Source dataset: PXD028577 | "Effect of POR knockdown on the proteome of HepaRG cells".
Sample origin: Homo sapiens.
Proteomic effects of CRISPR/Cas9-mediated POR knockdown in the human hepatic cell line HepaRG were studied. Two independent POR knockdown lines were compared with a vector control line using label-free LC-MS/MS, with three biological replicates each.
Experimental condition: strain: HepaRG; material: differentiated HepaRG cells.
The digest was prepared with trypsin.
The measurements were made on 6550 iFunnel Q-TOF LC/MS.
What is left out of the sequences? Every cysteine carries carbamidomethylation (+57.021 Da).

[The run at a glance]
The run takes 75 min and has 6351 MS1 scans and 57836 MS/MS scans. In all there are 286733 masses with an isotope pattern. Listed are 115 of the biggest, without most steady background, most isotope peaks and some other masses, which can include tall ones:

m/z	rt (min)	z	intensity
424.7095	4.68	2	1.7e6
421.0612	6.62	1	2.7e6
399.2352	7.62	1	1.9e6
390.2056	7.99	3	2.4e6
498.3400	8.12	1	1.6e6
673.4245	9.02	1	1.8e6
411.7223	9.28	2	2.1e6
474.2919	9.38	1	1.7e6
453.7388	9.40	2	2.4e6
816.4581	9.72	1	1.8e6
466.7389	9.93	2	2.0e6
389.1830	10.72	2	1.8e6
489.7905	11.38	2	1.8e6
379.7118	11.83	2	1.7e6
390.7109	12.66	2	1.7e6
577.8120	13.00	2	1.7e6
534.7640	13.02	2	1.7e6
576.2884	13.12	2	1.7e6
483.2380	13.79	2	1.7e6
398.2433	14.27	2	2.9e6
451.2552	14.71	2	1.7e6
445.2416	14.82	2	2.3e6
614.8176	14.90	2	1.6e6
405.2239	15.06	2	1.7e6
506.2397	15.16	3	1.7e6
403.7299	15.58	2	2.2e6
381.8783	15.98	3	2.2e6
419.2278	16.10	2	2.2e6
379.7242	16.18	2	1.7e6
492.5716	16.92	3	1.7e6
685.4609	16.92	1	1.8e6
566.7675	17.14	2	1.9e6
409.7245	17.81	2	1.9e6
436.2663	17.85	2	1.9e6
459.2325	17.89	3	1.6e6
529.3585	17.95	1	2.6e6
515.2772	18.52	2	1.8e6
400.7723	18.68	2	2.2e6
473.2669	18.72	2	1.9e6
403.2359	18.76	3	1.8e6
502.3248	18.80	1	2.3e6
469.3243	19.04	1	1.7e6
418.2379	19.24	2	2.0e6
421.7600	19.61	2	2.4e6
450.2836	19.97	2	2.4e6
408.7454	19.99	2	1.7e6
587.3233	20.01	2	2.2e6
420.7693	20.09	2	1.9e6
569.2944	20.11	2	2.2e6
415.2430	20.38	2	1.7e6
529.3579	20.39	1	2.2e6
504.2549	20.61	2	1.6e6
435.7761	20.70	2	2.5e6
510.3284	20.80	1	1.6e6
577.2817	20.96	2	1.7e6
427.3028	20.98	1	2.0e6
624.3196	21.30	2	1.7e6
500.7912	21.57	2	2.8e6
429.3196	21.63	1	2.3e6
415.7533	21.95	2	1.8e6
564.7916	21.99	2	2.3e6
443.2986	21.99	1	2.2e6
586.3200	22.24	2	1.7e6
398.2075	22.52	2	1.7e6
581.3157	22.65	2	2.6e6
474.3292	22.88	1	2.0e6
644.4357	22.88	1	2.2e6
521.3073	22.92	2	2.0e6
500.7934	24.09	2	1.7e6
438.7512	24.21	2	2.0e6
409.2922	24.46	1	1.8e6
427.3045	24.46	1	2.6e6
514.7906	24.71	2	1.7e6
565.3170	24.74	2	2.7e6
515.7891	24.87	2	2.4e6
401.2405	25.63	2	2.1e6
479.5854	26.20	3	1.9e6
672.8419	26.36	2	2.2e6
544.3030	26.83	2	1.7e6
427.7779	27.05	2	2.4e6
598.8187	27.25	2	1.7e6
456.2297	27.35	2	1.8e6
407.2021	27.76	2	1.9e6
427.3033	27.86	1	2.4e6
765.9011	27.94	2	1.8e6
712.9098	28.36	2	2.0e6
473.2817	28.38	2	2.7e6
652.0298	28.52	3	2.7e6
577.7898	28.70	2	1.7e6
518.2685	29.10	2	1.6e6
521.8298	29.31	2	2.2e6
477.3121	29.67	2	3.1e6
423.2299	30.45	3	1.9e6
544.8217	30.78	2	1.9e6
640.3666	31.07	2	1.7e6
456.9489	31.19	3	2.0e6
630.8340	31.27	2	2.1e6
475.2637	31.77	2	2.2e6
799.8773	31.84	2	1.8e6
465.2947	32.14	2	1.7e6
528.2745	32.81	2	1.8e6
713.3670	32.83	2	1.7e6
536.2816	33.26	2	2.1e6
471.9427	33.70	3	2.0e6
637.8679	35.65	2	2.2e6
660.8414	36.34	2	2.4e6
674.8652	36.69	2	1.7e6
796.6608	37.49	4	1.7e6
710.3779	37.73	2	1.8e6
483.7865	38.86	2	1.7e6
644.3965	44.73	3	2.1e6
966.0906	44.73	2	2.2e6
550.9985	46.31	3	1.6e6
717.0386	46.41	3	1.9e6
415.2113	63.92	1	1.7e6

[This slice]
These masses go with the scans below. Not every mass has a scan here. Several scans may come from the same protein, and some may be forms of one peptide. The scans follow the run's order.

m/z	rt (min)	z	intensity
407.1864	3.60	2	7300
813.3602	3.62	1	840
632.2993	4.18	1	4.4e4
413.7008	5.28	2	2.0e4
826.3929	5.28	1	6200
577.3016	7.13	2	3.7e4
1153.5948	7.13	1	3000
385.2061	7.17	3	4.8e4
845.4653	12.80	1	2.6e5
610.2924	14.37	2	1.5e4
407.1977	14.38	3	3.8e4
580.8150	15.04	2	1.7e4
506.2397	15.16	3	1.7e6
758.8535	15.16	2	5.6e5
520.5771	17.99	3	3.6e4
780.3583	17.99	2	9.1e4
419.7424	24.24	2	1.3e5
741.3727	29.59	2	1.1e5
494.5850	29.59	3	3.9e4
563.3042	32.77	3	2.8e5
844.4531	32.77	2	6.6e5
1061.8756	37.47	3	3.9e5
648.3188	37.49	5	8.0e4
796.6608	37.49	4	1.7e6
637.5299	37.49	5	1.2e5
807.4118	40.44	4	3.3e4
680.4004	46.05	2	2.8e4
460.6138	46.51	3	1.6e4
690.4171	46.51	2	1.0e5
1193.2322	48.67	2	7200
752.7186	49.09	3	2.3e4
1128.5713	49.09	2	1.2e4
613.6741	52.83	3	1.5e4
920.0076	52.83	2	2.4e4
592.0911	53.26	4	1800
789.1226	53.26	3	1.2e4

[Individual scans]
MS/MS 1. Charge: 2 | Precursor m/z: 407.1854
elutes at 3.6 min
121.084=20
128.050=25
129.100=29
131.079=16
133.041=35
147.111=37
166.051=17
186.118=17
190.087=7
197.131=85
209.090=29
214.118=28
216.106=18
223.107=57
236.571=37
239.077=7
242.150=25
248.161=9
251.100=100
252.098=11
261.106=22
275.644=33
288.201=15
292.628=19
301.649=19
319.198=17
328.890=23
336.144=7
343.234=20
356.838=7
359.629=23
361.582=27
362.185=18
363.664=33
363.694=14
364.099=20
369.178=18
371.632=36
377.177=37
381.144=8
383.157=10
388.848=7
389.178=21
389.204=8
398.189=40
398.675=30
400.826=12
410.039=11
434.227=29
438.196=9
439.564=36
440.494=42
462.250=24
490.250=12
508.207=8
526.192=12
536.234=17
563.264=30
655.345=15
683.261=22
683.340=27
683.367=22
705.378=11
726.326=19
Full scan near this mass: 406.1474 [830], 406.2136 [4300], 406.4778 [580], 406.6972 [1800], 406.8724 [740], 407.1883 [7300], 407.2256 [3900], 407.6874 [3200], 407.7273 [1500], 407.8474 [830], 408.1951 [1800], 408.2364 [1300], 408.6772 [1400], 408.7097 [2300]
Fragment matches: [(147.111, "y_1 +K"), (248.161, "y_2 +T"), (319.198, "y_3 +A"), (434.227, "y_4 +D"), (563.264, "y_5 +E"), (726.326, "y_6 +Y"), (363.664, "y_6^2"), (251.100, "b_2 +SY"), (129.100, "y_1-H2O"), (223.107, "a_2"), (398.675, "parent-NH3^2")]
Suggested sequence: SYEDATK
Est. probability: 0.99
Source protein: Replication protein A 70 kDa DNA-binding subunit (RPA1, P27694)

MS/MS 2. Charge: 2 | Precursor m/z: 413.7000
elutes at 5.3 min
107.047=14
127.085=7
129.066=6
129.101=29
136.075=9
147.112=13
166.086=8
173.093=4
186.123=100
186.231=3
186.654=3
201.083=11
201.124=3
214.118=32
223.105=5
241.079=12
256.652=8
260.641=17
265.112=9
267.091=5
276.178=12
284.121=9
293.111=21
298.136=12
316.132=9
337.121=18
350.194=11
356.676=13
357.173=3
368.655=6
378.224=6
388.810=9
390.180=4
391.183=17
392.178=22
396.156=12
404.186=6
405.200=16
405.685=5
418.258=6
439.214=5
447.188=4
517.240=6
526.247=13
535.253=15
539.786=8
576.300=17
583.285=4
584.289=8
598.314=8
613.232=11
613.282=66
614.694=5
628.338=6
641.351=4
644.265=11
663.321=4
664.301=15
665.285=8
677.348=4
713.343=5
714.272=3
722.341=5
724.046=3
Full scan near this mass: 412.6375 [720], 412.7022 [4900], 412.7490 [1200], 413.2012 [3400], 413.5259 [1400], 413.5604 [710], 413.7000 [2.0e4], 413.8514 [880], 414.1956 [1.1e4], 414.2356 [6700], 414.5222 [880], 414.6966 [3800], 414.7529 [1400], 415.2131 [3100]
Fragment matches: [(147.112, "y_1 +K"), (439.214, "y_3 +YE"), (526.247, "y_4 +S"), (613.282, "y_5 +S"), (356.676, "y_6^2 +V"), (214.118, "b_2 +NV"), (129.101, "y_1-H2O"), (298.136, "y_5-H2O^2"), (284.121, "b_3-NH3"), (186.123, "a_2"), (136.075, "immonium Y")]
Suggested sequence: NVSSYEK
Est. probability: 0.98
Source protein: Protein kinase C and casein kinase substrate in neurons protein 2 (PACSIN2, Q9UNF0)

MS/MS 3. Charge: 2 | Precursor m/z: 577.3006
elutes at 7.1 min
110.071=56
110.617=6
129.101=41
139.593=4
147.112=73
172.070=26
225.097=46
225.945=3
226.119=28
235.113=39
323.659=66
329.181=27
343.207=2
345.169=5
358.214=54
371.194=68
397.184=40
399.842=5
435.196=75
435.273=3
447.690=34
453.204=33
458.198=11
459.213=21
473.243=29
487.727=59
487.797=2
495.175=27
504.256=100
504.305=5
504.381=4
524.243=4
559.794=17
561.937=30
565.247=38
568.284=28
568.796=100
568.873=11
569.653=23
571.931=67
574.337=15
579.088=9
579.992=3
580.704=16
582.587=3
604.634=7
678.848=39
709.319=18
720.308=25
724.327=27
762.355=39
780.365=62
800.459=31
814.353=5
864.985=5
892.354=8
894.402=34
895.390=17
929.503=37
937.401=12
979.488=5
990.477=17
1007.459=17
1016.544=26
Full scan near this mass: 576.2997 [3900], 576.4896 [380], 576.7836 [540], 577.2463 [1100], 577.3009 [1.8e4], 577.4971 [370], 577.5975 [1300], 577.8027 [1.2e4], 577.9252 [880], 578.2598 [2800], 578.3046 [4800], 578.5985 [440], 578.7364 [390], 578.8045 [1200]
Fragment matches: [(147.112, "y_1 +K"), (800.459, "y_7"), (929.503, "y_8 +E"), (1016.544, "y_9 +S"), (225.097, "b_2 +HS"), (453.204, "b_4 +EV"), (709.319, "b_6 +QQ"), (780.365, "b_7 +A"), (894.402, "b_8 +N"), (504.256, "b_9^2 +L"), (129.101, "y_1-H2O"), (435.196, "b_4-H2O"), (762.355, "b_7-H2O"), (990.477, "b_9-NH3"), (568.796, "parent-NH3^2"), (110.071, "immonium H")]
Suggested sequence: HSEVQQANLK
Est. probability: 0.99
Source protein: Coatomer subunit beta' (COPB2, P35606)

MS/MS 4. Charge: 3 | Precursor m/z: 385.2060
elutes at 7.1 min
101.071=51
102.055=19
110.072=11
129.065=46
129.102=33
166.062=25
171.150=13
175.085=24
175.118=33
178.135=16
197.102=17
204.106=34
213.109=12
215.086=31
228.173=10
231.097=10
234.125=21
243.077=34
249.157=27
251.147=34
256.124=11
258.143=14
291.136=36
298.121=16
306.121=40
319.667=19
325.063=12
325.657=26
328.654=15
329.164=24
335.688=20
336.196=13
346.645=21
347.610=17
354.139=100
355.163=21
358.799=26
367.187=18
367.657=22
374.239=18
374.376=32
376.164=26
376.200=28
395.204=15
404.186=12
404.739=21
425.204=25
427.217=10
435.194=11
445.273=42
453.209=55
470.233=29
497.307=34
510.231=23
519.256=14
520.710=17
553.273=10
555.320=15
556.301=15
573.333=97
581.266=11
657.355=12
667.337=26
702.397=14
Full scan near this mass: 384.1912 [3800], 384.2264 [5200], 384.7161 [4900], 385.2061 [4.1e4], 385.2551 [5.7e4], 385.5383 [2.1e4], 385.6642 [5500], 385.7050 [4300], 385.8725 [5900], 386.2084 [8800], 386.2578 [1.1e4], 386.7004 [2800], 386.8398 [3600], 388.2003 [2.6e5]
Fragment matches: [(374.239, "y_3 +NLK"), (445.273, "y_4 +A"), (573.333, "y_5 +Q"), (354.139, "b_3 +HSE"), (453.209, "b_4 +V"), (581.266, "b_5 +Q"), (291.136, "b_5^2"), (355.163, "b_6^2 +Q"), (129.102, "y_1-H2O"), (556.301, "y_5-NH3"), (435.194, "b_4-H2O"), (197.102, "a_2"), (553.273, "a_5"), (101.071, "immonium Q"), (102.055, "immonium E"), (110.072, "immonium H")]
Suggested sequence: HSEVQQANLK
Est. probability: 0.90
Source protein: Coatomer subunit beta' (COPB2, P35606)

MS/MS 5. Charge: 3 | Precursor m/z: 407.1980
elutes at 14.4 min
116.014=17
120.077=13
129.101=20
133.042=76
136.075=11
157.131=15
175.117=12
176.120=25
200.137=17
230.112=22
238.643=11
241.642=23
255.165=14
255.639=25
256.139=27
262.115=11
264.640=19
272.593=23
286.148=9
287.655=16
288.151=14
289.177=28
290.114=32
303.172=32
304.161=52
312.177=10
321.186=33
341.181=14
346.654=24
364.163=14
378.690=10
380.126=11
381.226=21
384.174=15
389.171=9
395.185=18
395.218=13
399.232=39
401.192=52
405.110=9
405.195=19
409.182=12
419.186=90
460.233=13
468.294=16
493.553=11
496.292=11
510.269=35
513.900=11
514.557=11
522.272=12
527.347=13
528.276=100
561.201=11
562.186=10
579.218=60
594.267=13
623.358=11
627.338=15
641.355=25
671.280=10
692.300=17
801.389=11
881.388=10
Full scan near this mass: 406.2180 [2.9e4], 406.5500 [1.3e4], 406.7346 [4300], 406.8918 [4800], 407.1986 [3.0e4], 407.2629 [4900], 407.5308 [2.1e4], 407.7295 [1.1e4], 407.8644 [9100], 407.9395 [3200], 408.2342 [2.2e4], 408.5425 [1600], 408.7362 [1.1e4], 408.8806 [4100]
Fragment matches: [(175.117, "y_1 +R"), (304.161, "y_2 +E"), (419.186, "y_3 +D"), (579.218, "y_4 +C"), (290.114, "y_4^2"), (692.300, "y_5 +L"), (346.654, "y_5^2"), (286.148, "b_2 +ER"), (399.232, "b_3 +L"), (528.276, "b_4 +E"), (264.640, "b_4^2"), (641.355, "b_5 +L"), (321.186, "b_5^2"), (801.389, "b_6 +C"), (401.192, "b_6^2"), (561.201, "y_4-H2O"), (562.186, "y_4-NH3"), (381.226, "b_3-H2O"), (510.269, "b_4-H2O"), (255.639, "b_4-H2O^2"), (623.358, "b_5-H2O"), (312.177, "b_5-H2O^2"), (133.042, "immonium C(cam)")]
Suggested sequence: ERLELCDER
Est. probability: 0.99
Source protein: Cytochrome b-c1 complex subunit 6, mitochondrial (UQCRH, P07919)

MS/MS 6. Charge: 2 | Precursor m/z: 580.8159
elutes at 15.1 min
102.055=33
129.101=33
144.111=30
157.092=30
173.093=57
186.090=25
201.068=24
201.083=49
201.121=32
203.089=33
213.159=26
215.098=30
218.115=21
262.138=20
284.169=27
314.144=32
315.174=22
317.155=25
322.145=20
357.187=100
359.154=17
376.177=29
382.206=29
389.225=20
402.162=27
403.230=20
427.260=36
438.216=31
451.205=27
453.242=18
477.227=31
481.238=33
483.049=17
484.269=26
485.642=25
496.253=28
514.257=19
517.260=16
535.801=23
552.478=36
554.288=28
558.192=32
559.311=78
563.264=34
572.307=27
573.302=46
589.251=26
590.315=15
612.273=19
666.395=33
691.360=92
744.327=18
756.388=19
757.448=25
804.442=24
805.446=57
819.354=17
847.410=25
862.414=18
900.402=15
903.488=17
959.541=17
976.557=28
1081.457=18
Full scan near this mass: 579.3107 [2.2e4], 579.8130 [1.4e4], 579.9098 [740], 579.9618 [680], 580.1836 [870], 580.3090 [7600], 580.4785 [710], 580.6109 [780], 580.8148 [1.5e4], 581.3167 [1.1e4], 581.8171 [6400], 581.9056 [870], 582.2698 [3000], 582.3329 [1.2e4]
Fragment matches: [(262.138, "y_2 +DK"), (376.177, "y_3 +N"), (477.227, "y_4 +T"), (590.315, "y_5 +I"), (691.360, "y_6 +T"), (804.442, "y_7 +I"), (186.090, "b_2 +AN"), (357.187, "b_3 +K[Carbamyl]"), (129.101, "y_1-H2O"), (359.154, "y_3-NH3"), (453.242, "b_4-NH3"), (554.288, "b_5-NH3"), (666.395, "b_6-H2O"), (572.307, "parent-NH3^2")]
Suggested sequence: ANK[Carbamyl]ITITNDK
Est. probability: 0.85
Runners-up: [Carbamyl]-ANKITITNDK [0.05]
These differ only in where the modification sits.
Source protein: Heat shock 70 kDa protein 1A (HSPA1A, P0DMV8) (or a close relative)

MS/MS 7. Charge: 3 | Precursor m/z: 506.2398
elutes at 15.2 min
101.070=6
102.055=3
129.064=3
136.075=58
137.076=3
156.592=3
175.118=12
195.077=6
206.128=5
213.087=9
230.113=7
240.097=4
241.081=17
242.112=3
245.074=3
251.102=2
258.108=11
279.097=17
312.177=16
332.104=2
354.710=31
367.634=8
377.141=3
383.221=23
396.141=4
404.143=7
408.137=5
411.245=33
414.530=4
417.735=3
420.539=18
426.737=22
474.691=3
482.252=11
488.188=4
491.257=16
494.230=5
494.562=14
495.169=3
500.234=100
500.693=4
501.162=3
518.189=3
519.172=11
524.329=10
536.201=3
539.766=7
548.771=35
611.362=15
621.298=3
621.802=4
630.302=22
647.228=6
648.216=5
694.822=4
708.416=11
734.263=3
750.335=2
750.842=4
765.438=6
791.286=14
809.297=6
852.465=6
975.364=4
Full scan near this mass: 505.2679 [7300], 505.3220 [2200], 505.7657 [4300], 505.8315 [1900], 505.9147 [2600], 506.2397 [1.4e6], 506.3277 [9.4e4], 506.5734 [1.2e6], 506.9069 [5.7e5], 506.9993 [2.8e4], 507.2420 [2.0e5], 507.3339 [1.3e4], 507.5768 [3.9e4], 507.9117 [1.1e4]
Fragment matches: [(175.118, "y_1 +R"), (312.177, "y_2 +H"), (156.592, "y_2^2"), (411.245, "y_3 +V"), (206.128, "y_3^2"), (524.329, "y_4 +I"), (611.362, "y_5 +S"), (708.416, "y_6 +P"), (354.710, "y_6^2"), (765.438, "y_7 +G"), (383.221, "y_7^2"), (852.465, "y_8 +S"), (426.737, "y_8^2"), (491.257, "y_9^2 +E"), (548.771, "y_10^2 +D"), (630.302, "y_11^2 +Y"), (420.539, "y_11^3"), (694.822, "y_12^2 +E"), (258.108, "b_2 +QE"), (536.201, "b_4 +YD"), (809.297, "b_7 +ESG"), (417.735, "y_8-H2O^2"), (482.252, "y_9-H2O^2"), (539.766, "y_10-H2O^2"), (621.298, "y_11-H2O^2"), (240.097, "b_2-H2O"), (241.081, "b_2-NH3"), (404.143, "b_3-NH3"), (518.189, "b_4-H2O"), (519.172, "b_4-NH3"), (647.228, "b_5-H2O"), (648.216, "b_5-NH3"), (734.263, "b_6-H2O"), (791.286, "b_7-H2O"), (975.364, "b_9-H2O"), (101.070, "a_1"), (230.113, "a_2"), (500.234, "parent-H2O^3"), (242.112, "SGP internal"), (245.074, "DE internal"), (251.102, "YD-CO internal"), (279.097, "YD internal"), (408.137, "EYD internal"), (495.169, "YDES internal"), (102.055, "immonium E"), (136.075, "immonium Y"), (137.076, "immonium Y+i"), (621.802, "y_11-H2O^2+i")]
Suggested sequence: QEYDESGPSIVHR
Est. probability: 0.99
Source protein: Actin, cytoplasmic 2 (ACTG1, P63261) (or a close relative)

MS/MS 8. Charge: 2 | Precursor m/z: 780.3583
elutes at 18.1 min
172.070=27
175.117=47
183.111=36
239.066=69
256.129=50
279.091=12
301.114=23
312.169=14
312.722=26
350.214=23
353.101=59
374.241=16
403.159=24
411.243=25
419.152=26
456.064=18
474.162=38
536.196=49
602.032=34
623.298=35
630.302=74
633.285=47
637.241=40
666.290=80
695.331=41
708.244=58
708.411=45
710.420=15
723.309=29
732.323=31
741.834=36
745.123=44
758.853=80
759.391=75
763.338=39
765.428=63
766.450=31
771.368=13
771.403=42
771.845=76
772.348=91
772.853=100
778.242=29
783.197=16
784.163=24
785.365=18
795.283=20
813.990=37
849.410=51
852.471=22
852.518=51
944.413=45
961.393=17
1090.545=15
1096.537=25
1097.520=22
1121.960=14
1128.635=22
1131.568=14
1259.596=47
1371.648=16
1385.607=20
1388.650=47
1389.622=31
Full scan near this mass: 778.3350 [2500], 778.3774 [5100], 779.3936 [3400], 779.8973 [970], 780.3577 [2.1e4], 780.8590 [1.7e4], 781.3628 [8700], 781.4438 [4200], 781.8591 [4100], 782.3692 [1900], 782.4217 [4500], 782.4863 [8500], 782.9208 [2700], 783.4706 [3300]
Compared with scan 7, the neutral mass is about 43.00 Da heavier. Recurring here: that scan's y_1, y_3, y_6, y_7, y_8 and y_11^2. Moved by the same mass: scan 7's b_2 to 301.114.
Fragment matches: [(175.117, "y_1 +R"), (411.243, "y_3 +VH"), (708.411, "y_6 +PSI"), (765.428, "y_7 +G"), (852.471, "y_8 +S"), (1096.537, "y_10 +DE"), (1259.596, "y_11 +Y"), (630.302, "y_11^2"), (1388.650, "y_12 +E"), (172.070, "b_1 +[Carbamyl]-Q"), (301.114, "b_2 +E"), (708.244, "b_5 +YDE"), (795.283, "b_6 +S"), (1385.607, "b_12"), (778.242, "b_6-NH3"), (771.845, "parent-NH3^2"), (772.348, "parent-NH3^2+i"), (772.853, "parent-NH3^2+2i")]
Suggested sequence: [Carbamyl]-QEYDESGPSIVHR
Est. probability: 0.90
Source protein: Actin, cytoplasmic 2 (ACTG1, P63261) (or a close relative)

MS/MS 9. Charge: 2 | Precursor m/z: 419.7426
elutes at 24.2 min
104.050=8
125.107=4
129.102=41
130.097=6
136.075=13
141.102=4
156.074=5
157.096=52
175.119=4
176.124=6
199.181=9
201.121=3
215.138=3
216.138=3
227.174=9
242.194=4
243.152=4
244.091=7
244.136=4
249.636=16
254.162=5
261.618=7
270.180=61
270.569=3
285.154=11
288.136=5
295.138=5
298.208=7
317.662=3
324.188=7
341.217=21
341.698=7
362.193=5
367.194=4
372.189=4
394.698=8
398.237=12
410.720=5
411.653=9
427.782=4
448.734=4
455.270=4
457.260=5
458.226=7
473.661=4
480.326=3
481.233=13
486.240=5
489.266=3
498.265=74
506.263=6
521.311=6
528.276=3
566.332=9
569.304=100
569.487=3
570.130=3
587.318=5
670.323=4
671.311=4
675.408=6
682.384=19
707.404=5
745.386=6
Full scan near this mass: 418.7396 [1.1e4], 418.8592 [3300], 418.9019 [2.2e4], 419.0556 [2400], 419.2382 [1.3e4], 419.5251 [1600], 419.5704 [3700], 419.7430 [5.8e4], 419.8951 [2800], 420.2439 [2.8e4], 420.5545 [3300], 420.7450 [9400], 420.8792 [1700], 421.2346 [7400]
Fragment matches: [(175.119, "y_1 +R"), (498.265, "y_4 +PPE"), (249.636, "y_4^2"), (569.304, "y_5 +A"), (285.154, "y_5^2"), (682.384, "y_6 +I"), (341.698, "y_6^2"), (157.096, "b_1 +[Carbamyl]-I"), (270.180, "b_2 +I"), (341.217, "b_3 +A"), (481.233, "y_4-NH3"), (129.102, "a_1")]
Suggested sequence: [Carbamyl]-IIAPPER
Est. probability: 0.80
Runners-up: none of these [0.20]
Source protein: Actin, cytoplasmic 2 (ACTG1, P63261) (or a close relative), if the peptide is right

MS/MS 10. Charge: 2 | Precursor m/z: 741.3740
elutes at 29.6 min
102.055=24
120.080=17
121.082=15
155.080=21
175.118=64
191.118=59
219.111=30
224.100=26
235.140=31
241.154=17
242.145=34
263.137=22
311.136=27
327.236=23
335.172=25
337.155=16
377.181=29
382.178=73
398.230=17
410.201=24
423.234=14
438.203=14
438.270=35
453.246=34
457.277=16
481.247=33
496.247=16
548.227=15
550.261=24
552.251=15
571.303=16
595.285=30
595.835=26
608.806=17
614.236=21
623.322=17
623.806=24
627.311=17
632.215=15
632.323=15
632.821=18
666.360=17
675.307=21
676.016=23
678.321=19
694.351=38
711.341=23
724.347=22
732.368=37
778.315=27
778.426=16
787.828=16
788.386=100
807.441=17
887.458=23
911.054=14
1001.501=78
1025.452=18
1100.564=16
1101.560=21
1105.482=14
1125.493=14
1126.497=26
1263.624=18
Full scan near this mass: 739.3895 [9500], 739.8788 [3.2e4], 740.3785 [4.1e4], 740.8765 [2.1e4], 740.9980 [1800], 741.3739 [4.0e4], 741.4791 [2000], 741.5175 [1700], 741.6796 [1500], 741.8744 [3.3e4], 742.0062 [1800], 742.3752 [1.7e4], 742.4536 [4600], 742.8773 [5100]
Fragment matches: [(175.118, "y_1 +R"), (675.307, "y_5"), (788.386, "y_6 +L"), (887.458, "y_7 +V"), (1001.501, "y_8 +N"), (1100.564, "y_9 +V"), (1263.624, "y_10 +Y"), (632.323, "y_10^2"), (219.111, "b_2 +AF"), (382.178, "b_3 +Y"), (481.247, "b_4 +V"), (595.285, "b_5 +N"), (694.351, "b_6 +V"), (807.441, "b_7 +L"), (623.322, "y_10-H2O^2"), (623.806, "y_10-NH3^2"), (191.118, "a_2"), (453.246, "a_4"), (666.360, "a_6"), (732.368, "parent-H2O^2"), (263.137, "YV internal"), (311.136, "FY internal"), (377.181, "YVN internal"), (102.055, "immonium E"), (120.080, "immonium F"), (632.821, "y_10^2+i"), (1101.560, "y_9+i")]
Suggested sequence: AFYVNVLNEEQR
Est. probability: 0.99
Source protein: Catalase (CAT, P04040)

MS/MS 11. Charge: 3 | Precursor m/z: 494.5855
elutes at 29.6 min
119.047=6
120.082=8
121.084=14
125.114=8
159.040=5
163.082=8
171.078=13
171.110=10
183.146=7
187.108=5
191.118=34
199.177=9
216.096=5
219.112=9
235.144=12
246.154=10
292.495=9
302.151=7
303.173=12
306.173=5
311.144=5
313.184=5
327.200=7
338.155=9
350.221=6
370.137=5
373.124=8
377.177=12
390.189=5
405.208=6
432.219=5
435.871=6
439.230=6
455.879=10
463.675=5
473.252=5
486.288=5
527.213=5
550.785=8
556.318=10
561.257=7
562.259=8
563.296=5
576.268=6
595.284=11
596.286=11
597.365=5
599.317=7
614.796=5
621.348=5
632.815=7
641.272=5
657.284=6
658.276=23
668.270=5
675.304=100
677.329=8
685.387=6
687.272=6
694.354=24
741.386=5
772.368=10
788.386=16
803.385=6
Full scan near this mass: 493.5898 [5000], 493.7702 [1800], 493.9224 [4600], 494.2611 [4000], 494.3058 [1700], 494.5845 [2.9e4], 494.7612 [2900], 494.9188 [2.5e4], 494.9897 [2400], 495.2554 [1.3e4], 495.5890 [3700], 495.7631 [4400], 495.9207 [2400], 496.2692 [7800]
Same neutral mass as scan 10, at another charge and at about the same time. Recurring here: scan 10's b_2, b_5, b_6, y_5 and y_6.
Fragment matches: [(303.173, "y_2 +QR"), (432.219, "y_3 +E"), (561.257, "y_4 +E"), (675.304, "y_5 +N"), (338.155, "y_5^2"), (788.386, "y_6 +L"), (550.785, "y_9^2 +VNV"), (219.112, "b_2 +AF"), (595.284, "b_5 +YVN"), (694.354, "b_6 +V"), (657.284, "y_5-H2O"), (658.276, "y_5-NH3"), (677.329, "b_6-NH3"), (191.118, "a_2"), (313.184, "VNV internal"), (327.200, "NVL internal"), (377.177, "YVN internal"), (120.082, "immonium F")]
Suggested sequence: AFYVNVLNEEQR
Est. probability: 0.99
Source protein: Catalase (CAT, P04040)

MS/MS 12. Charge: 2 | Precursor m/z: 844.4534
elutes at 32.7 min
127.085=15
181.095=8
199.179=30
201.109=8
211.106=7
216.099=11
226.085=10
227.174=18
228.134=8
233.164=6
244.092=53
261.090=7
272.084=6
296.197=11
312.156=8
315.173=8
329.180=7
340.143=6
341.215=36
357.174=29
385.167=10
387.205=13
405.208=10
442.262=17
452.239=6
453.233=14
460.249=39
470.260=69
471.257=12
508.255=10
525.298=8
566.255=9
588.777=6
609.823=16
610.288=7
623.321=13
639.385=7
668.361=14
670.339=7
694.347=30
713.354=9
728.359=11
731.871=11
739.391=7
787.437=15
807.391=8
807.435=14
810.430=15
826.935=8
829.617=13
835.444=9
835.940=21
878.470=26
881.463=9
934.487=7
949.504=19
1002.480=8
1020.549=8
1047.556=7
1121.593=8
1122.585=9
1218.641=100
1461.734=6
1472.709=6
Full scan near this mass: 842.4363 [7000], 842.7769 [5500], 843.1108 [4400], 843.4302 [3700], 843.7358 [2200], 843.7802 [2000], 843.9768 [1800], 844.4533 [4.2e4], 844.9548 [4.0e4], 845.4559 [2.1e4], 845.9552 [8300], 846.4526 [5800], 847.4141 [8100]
Fragment matches: [(460.249, "y_4"), (623.321, "y_5 +Y"), (694.347, "y_6 +A"), (807.435, "y_7 +I"), (878.470, "y_8 +A"), (949.504, "y_9 +A"), (1020.549, "y_10 +A"), (1121.593, "y_11 +T"), (1218.641, "y_12 +P"), (609.823, "y_12^2"), (1461.734, "y_14 +NE"), (227.174, "b_2 +II"), (341.215, "b_3 +N"), (470.260, "b_4 +E"), (668.361, "b_6 +PT"), (739.391, "b_7 +A"), (810.430, "b_8 +A"), (881.463, "b_9 +A"), (453.233, "b_4-NH3"), (199.179, "a_2"), (442.262, "a_4"), (835.444, "parent-H2O^2"), (835.940, "parent-NH3^2"), (228.134, "IN internal"), (244.092, "NE internal"), (357.174, "INE internal"), (525.298, "PTAAAI internal")]
Suggested sequence: IINEPTAAAIAYGLDR
Est. probability: 0.99
Source protein: Heat shock 70 kDa protein 1A (HSPA1A, P0DMV8) (or a close relative)

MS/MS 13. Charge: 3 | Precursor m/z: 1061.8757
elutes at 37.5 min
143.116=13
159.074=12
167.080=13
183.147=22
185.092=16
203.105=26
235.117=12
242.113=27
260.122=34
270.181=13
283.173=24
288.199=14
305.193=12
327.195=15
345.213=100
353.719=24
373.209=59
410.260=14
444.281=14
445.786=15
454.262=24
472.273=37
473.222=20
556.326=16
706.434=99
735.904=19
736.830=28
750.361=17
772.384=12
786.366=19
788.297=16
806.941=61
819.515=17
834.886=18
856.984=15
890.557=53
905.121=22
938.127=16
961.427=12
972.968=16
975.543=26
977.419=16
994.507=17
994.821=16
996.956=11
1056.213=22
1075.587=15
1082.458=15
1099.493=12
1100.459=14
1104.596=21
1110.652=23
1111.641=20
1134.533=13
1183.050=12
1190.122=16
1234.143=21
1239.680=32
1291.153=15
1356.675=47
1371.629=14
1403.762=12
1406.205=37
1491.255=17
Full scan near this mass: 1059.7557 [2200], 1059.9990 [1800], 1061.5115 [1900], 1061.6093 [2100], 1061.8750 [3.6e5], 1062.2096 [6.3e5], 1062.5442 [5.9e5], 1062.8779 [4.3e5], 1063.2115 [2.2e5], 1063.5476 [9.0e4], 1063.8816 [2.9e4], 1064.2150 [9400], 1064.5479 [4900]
Fragment matches: [(288.199, "y_2 +LR"), (305.193, "y_5^2 +HAI"), (706.434, "y_6 +P"), (353.719, "y_6^2"), (819.515, "y_7 +L"), (410.260, "y_7^2"), (890.557, "y_8 +A"), (445.786, "y_8^2"), (1110.652, "y_10 +GY"), (1239.680, "y_11 +E"), (806.941, "y_14^2 +PIY"), (975.543, "y_17^2 +HTV"), (1075.587, "y_19^2 +VT"), (1190.122, "y_22^2 +GDG"), (1291.153, "y_24^2 +DS"), (1406.205, "y_26^2 +VM"), (1491.255, "y_28^2 +GI"), (994.507, "y_28^3"), (203.105, "b_2 +TT"), (260.122, "b_3 +G"), (373.209, "b_4 +I"), (472.273, "b_5 +V"), (977.419, "b_10"), (1371.629, "b_14"), (736.830, "b_15^2 +T"), (786.366, "b_16^2 +V"), (834.886, "b_17^2 +P"), (972.968, "b_19^2 +IY"), (1183.050, "b_23^2"), (1356.675, "b_26^2 +LPH"), (345.213, "y_6-NH3^2"), (185.092, "b_2-H2O"), (242.113, "b_3-H2O"), (454.262, "b_5-H2O"), (444.281, "a_5"), (1056.213, "parent-NH3^3"), (159.074, "TG internal"), (235.117, "PH internal"), (270.181, "GIV internal")]
Suggested sequence: TTGIVMDSGDGVTHTVPIYEGYALPHAILR
Est. probability: 0.99
Source protein: Actin, cytoplasmic 2 (ACTG1, P63261) (or a close relative)

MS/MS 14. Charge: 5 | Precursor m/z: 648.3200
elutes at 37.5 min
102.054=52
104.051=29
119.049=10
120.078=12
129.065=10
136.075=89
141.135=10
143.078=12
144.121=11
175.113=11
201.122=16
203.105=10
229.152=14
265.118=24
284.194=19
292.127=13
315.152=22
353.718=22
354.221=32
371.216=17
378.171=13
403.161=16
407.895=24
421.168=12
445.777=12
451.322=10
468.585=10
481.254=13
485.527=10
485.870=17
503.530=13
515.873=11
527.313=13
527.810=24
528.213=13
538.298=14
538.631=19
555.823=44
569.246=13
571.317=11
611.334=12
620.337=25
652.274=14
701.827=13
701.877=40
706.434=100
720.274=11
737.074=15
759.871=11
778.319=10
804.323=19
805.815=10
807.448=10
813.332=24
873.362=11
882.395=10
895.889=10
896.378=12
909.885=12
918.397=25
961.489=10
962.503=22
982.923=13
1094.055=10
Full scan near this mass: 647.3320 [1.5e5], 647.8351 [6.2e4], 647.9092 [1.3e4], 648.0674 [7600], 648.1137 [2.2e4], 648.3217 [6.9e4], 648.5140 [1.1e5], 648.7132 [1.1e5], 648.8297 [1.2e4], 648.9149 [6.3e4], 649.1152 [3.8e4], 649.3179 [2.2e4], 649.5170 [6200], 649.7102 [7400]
Fragment matches: [(706.434, "y_6"), (353.718, "y_6^2"), (445.777, "y_8^2 +AL"), (527.313, "y_9^2 +Y"), (555.823, "y_10^2 +G"), (620.337, "y_11^2 +E"), (701.877, "y_12^2 +Y"), (538.298, "y_14^3 +PI"), (571.317, "y_15^3 +V"), (203.105, "b_2 +TT"), (813.332, "b_16^2"), (918.397, "b_18^2 +PI"), (611.334, "y_11-H2O^2"), (804.323, "b_16-H2O^2"), (201.122, "VT internal"), (292.127, "GYA internal"), (421.168, "EGYA internal"), (102.054, "immonium E"), (104.051, "immonium M"), (136.075, "immonium Y"), (538.631, "y_14^3+i")]
Suggested sequence: TTGIVM[Oxidation]DSGDGVTHTVPIYEGYALPHAILR and a calcium ion in place of two protons (+37.947 Da), position not fixed by the fragments
Est. probability: 0.40
Runners-up: none of these [0.60]
Source protein: Actin, cytoplasmic 2 (ACTG1, P63261) (or a close relative), if the peptide is right

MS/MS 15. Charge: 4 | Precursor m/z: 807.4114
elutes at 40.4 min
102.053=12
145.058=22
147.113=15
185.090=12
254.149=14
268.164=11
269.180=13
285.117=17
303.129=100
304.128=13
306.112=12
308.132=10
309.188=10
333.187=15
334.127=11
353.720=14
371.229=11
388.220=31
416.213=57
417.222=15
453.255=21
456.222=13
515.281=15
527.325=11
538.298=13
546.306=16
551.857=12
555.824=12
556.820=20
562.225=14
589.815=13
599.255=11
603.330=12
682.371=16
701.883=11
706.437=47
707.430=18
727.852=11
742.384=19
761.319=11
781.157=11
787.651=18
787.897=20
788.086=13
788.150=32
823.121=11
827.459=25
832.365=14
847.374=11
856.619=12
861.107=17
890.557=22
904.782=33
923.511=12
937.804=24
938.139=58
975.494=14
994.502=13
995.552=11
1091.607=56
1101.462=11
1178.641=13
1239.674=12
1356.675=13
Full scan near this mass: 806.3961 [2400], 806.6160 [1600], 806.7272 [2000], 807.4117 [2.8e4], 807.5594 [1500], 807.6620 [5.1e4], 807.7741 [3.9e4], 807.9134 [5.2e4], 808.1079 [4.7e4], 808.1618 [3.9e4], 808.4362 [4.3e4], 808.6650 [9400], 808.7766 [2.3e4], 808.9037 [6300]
Fragment matches: [(706.437, "y_6"), (353.720, "y_6^2"), (890.557, "y_8 +AL"), (555.824, "y_10^2 +GY"), (1239.674, "y_11 +E"), (701.883, "y_12^2 +Y"), (538.298, "y_14^3 +PI"), (861.107, "y_24^3"), (1356.675, "y_25^2 +M"), (904.782, "y_25^3"), (937.804, "y_26^3 +V"), (975.494, "y_27^3 +I"), (994.502, "y_28^3 +G"), (145.058, "b_1 +[Carbamyl]-T"), (303.129, "b_3 +TG"), (416.213, "b_4 +I"), (515.281, "b_5 +V"), (285.117, "b_3-H2O"), (388.220, "a_4"), (371.229, "TGIV internal"), (102.053, "immonium E"), (938.139, "y_26^3+i")]
Suggested sequence: [Carbamyl]-TTGIVMDSGDGVTHTVPIYEGYALPHAILR
Est. probability: 0.40
Runners-up: none of these [0.60]
Source protein: Actin, cytoplasmic 2 (ACTG1, P63261) (or a close relative), if the peptide is right

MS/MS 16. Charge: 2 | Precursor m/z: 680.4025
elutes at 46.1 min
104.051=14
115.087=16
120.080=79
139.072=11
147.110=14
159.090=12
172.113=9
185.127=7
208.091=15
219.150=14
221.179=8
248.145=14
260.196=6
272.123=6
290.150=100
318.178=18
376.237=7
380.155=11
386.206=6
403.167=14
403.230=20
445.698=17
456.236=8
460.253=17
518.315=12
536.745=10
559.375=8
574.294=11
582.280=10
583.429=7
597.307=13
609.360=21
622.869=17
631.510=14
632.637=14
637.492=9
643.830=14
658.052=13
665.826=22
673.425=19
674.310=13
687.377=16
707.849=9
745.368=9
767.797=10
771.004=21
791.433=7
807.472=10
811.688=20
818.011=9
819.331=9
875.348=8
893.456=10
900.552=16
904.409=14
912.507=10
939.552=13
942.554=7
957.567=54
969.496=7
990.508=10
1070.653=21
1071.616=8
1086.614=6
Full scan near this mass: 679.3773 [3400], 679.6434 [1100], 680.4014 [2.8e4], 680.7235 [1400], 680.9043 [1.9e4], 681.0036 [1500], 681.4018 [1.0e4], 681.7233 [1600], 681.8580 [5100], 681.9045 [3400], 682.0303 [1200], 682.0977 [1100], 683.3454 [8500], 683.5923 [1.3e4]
Fragment matches: [(147.110, "y_1 +K"), (559.375, "y_5"), (673.425, "y_6 +N"), (900.552, "y_8 +NL"), (957.567, "y_9 +G"), (1070.653, "y_10 +I"), (609.360, "y_11^2 +F"), (290.150, "b_2 +[Carbamyl]-VF"), (403.230, "b_3 +I"), (460.253, "b_4 +G"), (574.294, "b_5 +N"), (687.377, "b_6 +L"), (939.552, "y_9-H2O"), (115.087, "a_1"), (318.178, "FIG internal"), (120.080, "immonium F")]
Suggested sequence: [Carbamyl]-VFIGNLNTLVVK
Est. probability: 0.90
Source protein: Heterogeneous nuclear ribonucleoproteins C1/C2 (HNRNPC, P07910) (or a close relative)

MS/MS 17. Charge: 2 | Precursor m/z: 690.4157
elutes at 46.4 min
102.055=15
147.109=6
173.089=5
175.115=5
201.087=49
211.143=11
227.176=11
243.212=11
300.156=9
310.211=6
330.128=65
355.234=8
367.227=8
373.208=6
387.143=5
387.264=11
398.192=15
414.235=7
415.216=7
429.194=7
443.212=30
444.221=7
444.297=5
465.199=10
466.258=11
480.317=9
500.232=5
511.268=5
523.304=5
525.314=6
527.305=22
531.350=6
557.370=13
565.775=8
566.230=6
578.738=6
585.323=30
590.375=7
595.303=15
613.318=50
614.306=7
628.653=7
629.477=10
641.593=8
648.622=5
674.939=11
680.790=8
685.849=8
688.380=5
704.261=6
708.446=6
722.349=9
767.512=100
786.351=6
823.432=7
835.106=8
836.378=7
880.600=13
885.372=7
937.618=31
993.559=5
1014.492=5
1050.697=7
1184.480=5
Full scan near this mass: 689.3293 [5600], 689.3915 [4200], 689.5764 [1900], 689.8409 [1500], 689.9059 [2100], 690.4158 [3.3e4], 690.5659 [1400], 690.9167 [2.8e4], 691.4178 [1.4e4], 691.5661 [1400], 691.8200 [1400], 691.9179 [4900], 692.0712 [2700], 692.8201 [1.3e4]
Fragment matches: [(444.297, "y_4"), (557.370, "y_5 +L"), (767.512, "y_7 +PI"), (880.600, "y_8 +L"), (937.618, "y_9 +G"), (1050.697, "y_10 +L"), (590.375, "y_11^2 +E"), (201.087, "b_2 +AE"), (330.128, "b_3 +E"), (443.212, "b_4 +L"), (500.232, "b_5 +G"), (613.318, "b_6 +L"), (993.559, "b_10"), (595.303, "b_6-H2O"), (173.089, "a_2"), (415.216, "a_4"), (585.323, "a_6"), (211.143, "LP internal"), (227.176, "IL internal"), (300.156, "ELG internal"), (429.194, "EELG internal"), (480.317, "PILGV internal"), (102.055, "immonium E")]
Suggested sequence: AEELGLPILGVLR
Est. probability: 0.99
Source protein: 3-ketoacyl-CoA thiolase, peroxisomal (ACAA1, P09110)

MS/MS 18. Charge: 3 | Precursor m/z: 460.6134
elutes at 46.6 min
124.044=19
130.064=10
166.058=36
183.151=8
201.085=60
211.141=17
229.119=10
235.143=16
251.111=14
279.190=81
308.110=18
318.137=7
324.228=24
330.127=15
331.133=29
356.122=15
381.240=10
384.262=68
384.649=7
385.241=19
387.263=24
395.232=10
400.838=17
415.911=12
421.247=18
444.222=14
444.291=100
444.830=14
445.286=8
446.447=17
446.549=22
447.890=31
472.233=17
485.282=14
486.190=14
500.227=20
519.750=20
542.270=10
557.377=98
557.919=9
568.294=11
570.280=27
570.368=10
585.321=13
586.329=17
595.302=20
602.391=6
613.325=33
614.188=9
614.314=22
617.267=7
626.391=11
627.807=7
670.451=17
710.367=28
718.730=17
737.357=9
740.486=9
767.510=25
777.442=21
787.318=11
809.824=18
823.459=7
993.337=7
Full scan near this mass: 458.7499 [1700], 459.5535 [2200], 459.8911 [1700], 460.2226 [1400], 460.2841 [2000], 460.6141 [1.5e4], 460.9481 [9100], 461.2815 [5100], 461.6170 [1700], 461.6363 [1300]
Same neutral mass as scan 17, at another charge and at about the same time. The peaks in common include that scan's b_2, b_3, b_5, b_6, y_4, y_5 and y_7.
Fragment matches: [(387.263, "y_3 +VLR"), (444.291, "y_4 +G"), (557.377, "y_5 +L"), (279.190, "y_5^2"), (670.451, "y_6 +I"), (767.510, "y_7 +P"), (384.262, "y_7^2"), (201.085, "b_2 +AE"), (330.127, "b_3 +E"), (500.227, "b_5 +LG"), (613.325, "b_6 +L"), (710.367, "b_7 +P"), (823.459, "b_8 +I"), (595.302, "b_6-H2O"), (585.321, "a_6"), (211.141, "LP internal"), (324.228, "LPI internal")]
Suggested sequence: AEELGLPILGVLR
Est. probability: 0.99
Source protein: 3-ketoacyl-CoA thiolase, peroxisomal (ACAA1, P09110)

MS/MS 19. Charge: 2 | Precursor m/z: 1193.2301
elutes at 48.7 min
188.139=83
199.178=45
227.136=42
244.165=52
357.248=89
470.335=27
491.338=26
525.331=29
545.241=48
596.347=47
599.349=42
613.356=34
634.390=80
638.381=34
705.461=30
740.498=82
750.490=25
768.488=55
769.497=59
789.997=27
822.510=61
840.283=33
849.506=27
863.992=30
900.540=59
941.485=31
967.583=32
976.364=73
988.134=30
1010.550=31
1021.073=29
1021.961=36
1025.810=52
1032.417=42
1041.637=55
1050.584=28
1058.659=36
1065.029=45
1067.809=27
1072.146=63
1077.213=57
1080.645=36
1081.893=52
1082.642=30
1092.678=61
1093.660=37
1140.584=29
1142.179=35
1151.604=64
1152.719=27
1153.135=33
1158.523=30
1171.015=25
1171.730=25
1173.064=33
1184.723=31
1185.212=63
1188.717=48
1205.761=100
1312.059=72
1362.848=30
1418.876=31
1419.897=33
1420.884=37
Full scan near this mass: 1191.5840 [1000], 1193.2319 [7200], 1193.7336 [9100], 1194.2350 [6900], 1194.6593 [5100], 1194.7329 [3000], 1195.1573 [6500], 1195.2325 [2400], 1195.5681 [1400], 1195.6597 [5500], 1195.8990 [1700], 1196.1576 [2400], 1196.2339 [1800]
Fragment matches: [(244.165, "y_2 +PK"), (357.248, "y_3 +L"), (470.335, "y_4 +L"), (1092.678, "y_10"), (1205.761, "y_11 +L"), (1418.876, "y_14 +GGV"), (768.488, "b_7"), (967.583, "b_9 +AQ"), (227.136, "y_2-NH3"), (1188.717, "y_11-NH3"), (638.381, "b_6-NH3"), (750.490, "b_7-H2O"), (822.510, "b_8-NH3"), (199.178, "a_2"), (740.498, "a_7"), (1184.723, "parent-NH3^2")]
Suggested sequence: LLGK[Carbamyl]VTIAQGGVLPNIQAVLLPK
Est. probability: 0.40
Runners-up: none of these [0.60]
Source protein: Histone H2A type 1-D (H2AC7, P20671) (or a close relative), if the peptide is right

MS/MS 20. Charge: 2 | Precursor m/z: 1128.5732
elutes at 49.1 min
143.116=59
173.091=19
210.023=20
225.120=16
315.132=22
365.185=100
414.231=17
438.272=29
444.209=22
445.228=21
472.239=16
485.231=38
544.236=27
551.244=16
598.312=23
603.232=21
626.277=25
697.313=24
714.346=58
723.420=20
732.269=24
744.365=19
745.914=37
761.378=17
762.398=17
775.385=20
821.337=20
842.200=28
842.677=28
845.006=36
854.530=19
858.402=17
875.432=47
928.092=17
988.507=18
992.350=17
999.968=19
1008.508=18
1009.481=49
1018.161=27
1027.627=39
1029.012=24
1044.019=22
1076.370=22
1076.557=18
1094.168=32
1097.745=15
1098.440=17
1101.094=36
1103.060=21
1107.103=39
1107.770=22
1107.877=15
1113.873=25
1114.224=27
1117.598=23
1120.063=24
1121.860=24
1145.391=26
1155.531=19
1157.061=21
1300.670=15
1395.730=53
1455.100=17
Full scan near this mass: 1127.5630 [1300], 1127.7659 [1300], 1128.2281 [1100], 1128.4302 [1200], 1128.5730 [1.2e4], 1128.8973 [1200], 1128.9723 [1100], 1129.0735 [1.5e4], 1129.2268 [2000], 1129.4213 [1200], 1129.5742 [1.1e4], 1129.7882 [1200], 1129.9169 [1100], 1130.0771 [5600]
Fragment matches: [(365.185, "y_3 +MSK"), (761.378, "y_7"), (875.432, "y_8 +N"), (988.507, "y_9 +I"), (1395.730, "y_12 +FFL"), (485.231, "b_5"), (714.346, "b_8 +TGA"), (1155.531, "b_11 +FFF"), (744.365, "y_7-NH3"), (858.402, "y_8-NH3"), (626.277, "b_7-NH3"), (697.313, "b_8-NH3"), (143.116, "a_2"), (1120.063, "parent-NH3^2")]
Suggested sequence: AVANETGAFFFLINGPEIMSK
Est. probability: 0.90
Source protein: Transitional endoplasmic reticulum ATPase (VCP, P55072)

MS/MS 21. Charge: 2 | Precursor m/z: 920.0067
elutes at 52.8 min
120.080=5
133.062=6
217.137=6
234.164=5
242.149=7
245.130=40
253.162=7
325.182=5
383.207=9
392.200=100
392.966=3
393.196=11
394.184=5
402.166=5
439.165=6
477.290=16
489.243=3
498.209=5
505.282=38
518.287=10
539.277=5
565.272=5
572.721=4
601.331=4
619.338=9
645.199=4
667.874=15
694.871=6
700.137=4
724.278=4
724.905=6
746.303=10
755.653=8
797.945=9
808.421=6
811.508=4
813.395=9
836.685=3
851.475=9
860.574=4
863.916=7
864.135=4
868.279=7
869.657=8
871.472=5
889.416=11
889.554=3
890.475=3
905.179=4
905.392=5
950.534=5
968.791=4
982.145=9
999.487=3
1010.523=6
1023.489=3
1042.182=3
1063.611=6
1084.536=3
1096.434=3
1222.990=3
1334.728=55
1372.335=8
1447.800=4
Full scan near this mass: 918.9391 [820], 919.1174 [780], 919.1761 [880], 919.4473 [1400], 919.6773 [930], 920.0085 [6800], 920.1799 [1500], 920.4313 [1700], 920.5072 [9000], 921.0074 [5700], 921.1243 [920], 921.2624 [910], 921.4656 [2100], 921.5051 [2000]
Fragment matches: [(518.287, "y_4"), (619.338, "y_5 +T"), (950.534, "y_8 +AFL"), (1063.611, "y_9 +I"), (1334.728, "y_12 +PSS"), (667.874, "y_12^2"), (1447.800, "y_13 +I"), (797.945, "y_14^2 +F"), (245.130, "b_2 +MI"), (392.200, "b_3 +F"), (505.282, "b_4 +I"), (601.331, "y_5-H2O"), (871.472, "b_8-H2O"), (217.137, "a_2"), (477.290, "a_4"), (120.080, "immonium F")]
Suggested sequence: MIFIPSSIAFLTTLER
Est. probability: 0.90
Source protein: Estradiol 17-beta-dehydrogenase 11 (HSD17B11, Q8NBQ5)

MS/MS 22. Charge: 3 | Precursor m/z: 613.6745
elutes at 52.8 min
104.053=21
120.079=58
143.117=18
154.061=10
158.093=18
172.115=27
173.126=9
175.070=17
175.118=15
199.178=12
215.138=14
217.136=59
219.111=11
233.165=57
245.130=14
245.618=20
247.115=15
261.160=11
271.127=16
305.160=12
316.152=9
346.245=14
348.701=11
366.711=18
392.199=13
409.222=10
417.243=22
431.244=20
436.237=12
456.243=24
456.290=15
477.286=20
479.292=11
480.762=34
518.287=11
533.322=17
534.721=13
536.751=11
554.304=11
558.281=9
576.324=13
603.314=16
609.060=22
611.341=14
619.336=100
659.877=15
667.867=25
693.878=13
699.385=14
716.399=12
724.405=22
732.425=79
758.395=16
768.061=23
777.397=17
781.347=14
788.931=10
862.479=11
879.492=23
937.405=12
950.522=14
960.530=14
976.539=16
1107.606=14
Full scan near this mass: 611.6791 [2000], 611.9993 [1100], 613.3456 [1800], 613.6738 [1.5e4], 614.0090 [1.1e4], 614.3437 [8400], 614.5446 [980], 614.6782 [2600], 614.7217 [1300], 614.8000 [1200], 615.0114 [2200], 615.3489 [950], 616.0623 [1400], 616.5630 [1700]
The same neutral mass as scan 21, at another charge and at about the same time. The peaks in common include scan 21's b_2, b_3, y_4, y_5, y_8 and y_12^2.
Fragment matches: [(175.118, "y_1 +R"), (417.243, "y_3 +LE"), (518.287, "y_4 +T"), (619.336, "y_5 +T"), (732.425, "y_6 +L"), (366.711, "y_6^2"), (879.492, "y_7 +F"), (950.522, "y_8 +A"), (667.867, "y_12^2"), (724.405, "y_13^2 +I"), (245.130, "b_2 +MI"), (392.199, "b_3 +F"), (960.530, "b_9"), (1107.606, "b_10 +F"), (158.093, "y_1-NH3"), (862.479, "y_7-NH3"), (431.244, "y_7-H2O^2"), (788.931, "y_14-H2O^2"), (758.395, "b_7-H2O"), (217.136, "a_2"), (175.070, "SS internal"), (215.138, "LT internal"), (219.111, "AF internal"), (233.165, "IF-CO internal"), (261.160, "IF internal"), (456.243, "PSSIA internal"), (603.314, "PSSIAF internal"), (104.053, "immonium M"), (120.079, "immonium F")]
Suggested sequence: MIFIPSSIAFLTTLER
Est. probability: 0.99
Source protein: Estradiol 17-beta-dehydrogenase 11 (HSD17B11, Q8NBQ5)

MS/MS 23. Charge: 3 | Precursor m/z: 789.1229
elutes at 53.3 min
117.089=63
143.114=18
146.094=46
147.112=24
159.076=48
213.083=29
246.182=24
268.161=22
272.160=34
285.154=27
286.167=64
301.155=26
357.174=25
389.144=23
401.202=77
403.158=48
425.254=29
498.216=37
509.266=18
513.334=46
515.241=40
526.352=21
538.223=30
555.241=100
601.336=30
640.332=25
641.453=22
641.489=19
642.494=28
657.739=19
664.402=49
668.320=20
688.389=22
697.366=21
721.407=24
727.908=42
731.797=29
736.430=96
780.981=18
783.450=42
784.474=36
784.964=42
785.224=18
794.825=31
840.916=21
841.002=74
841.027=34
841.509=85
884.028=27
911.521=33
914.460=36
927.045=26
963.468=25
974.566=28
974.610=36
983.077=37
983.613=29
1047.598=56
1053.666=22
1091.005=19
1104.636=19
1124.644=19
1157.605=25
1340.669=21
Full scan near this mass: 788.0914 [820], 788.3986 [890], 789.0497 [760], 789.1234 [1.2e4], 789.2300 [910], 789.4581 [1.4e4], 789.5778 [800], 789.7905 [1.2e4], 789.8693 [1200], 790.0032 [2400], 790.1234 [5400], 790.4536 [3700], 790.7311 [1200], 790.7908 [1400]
Fragment matches: [(147.112, "y_1 +K"), (246.182, "y_2 +V"), (513.334, "y_5 +PGL"), (784.474, "y_14^2"), (841.002, "y_15^2 +L"), (983.077, "y_18^2 +NGI"), (1047.598, "y_19^2 +E"), (736.430, "y_20^3 +L"), (159.076, "b_2 +TG"), (272.160, "b_3 +L"), (401.202, "b_4 +E"), (515.241, "b_5 +N"), (911.521, "b_9"), (974.566, "y_18-NH3^2"), (498.216, "b_5-NH3"), (555.241, "b_6-NH3"), (668.320, "b_7-NH3"), (783.450, "parent-NH3^3"), (285.154, "NGI internal"), (357.174, "LEN internal"), (841.509, "y_15^2+i")]
Suggested sequence: TGLENGILLCELLNAIKPGLVK
Est. probability: 0.90
Source protein: LIM and calponin homology domains-containing protein 1 (LIMCH1, Q9UPQ0)

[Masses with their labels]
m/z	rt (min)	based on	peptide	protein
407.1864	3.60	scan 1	SYEDATK	RPA1
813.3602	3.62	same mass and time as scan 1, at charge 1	SYEDATK	RPA1
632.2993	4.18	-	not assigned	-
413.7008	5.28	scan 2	NVSSYEK	PACSIN2
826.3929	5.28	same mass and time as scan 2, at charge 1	NVSSYEK	PACSIN2
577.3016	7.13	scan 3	HSEVQQANLK	COPB2
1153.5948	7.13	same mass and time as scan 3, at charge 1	HSEVQQANLK	COPB2
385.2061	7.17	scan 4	HSEVQQANLK	COPB2
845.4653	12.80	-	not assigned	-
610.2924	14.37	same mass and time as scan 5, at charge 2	ERLELCDER	UQCRH
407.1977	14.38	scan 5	ERLELCDER	UQCRH
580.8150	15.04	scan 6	ANK[Carbamyl]ITITNDK (site uncertain)	HSPA1A (or a close relative)
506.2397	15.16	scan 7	QEYDESGPSIVHR	ACTG1 (or a close relative)
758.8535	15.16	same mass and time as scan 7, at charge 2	QEYDESGPSIVHR	ACTG1 (or a close relative)
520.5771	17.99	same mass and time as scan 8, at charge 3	[Carbamyl]-QEYDESGPSIVHR	ACTG1 (or a close relative)
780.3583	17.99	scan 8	[Carbamyl]-QEYDESGPSIVHR	ACTG1 (or a close relative)
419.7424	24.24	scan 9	[Carbamyl]-IIAPPER (uncertain)	ACTG1 (or a close relative), if the peptide is right
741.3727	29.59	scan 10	AFYVNVLNEEQR	CAT
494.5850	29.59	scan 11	AFYVNVLNEEQR	CAT
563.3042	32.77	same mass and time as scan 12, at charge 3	IINEPTAAAIAYGLDR	HSPA1A (or a close relative)
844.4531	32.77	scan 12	IINEPTAAAIAYGLDR	HSPA1A (or a close relative)
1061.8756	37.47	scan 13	TTGIVMDSGDGVTHTVPIYEGYALPHAILR	ACTG1 (or a close relative)
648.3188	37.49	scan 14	TTGIVM[Oxidation]DSGDGVTHTVPIYEGYALPHAILR with a calcium ion in place of two protons (+37.947 Da); the site is not settled (only a guess)	ACTG1 (or a close relative), if the peptide is right
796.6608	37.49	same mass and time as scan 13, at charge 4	TTGIVMDSGDGVTHTVPIYEGYALPHAILR	ACTG1 (or a close relative)
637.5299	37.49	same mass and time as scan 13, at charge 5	TTGIVMDSGDGVTHTVPIYEGYALPHAILR	ACTG1 (or a close relative)
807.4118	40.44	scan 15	[Carbamyl]-TTGIVMDSGDGVTHTVPIYEGYALPHAILR (only a guess)	ACTG1 (or a close relative), if the peptide is right
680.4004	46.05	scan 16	[Carbamyl]-VFIGNLNTLVVK	HNRNPC (or a close relative)
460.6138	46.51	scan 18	AEELGLPILGVLR	ACAA1
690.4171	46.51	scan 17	AEELGLPILGVLR	ACAA1
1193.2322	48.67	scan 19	LLGK[Carbamyl]VTIAQGGVLPNIQAVLLPK (only a guess)	H2AC7 (or a close relative), if the peptide is right
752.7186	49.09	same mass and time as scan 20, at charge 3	AVANETGAFFFLINGPEIMSK	VCP
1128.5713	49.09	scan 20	AVANETGAFFFLINGPEIMSK	VCP
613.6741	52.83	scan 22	MIFIPSSIAFLTTLER	HSD17B11
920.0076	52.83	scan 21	MIFIPSSIAFLTTLER	HSD17B11
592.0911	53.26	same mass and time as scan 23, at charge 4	TGLENGILLCELLNAIKPGLVK	LIMCH1
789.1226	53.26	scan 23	TGLENGILLCELLNAIKPGLVK	LIMCH1

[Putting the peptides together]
- Scans 6 and 12: 2 peptides of Heat shock 70 kDa protein 1A (HSPA1A, P0DMV8). These scans cover residues 172-187 and 498-507 of its 641 residues. Each could also come from a close relative.
- Scans 7, 8 and 13: 2 peptides of Actin, cytoplasmic 2 (ACTG1, P63261). These scans cover residues 148-177 and 360-372 of its 375 residues. Each could also come from a close relative. Scans 9, 14 and 15 may belong here too.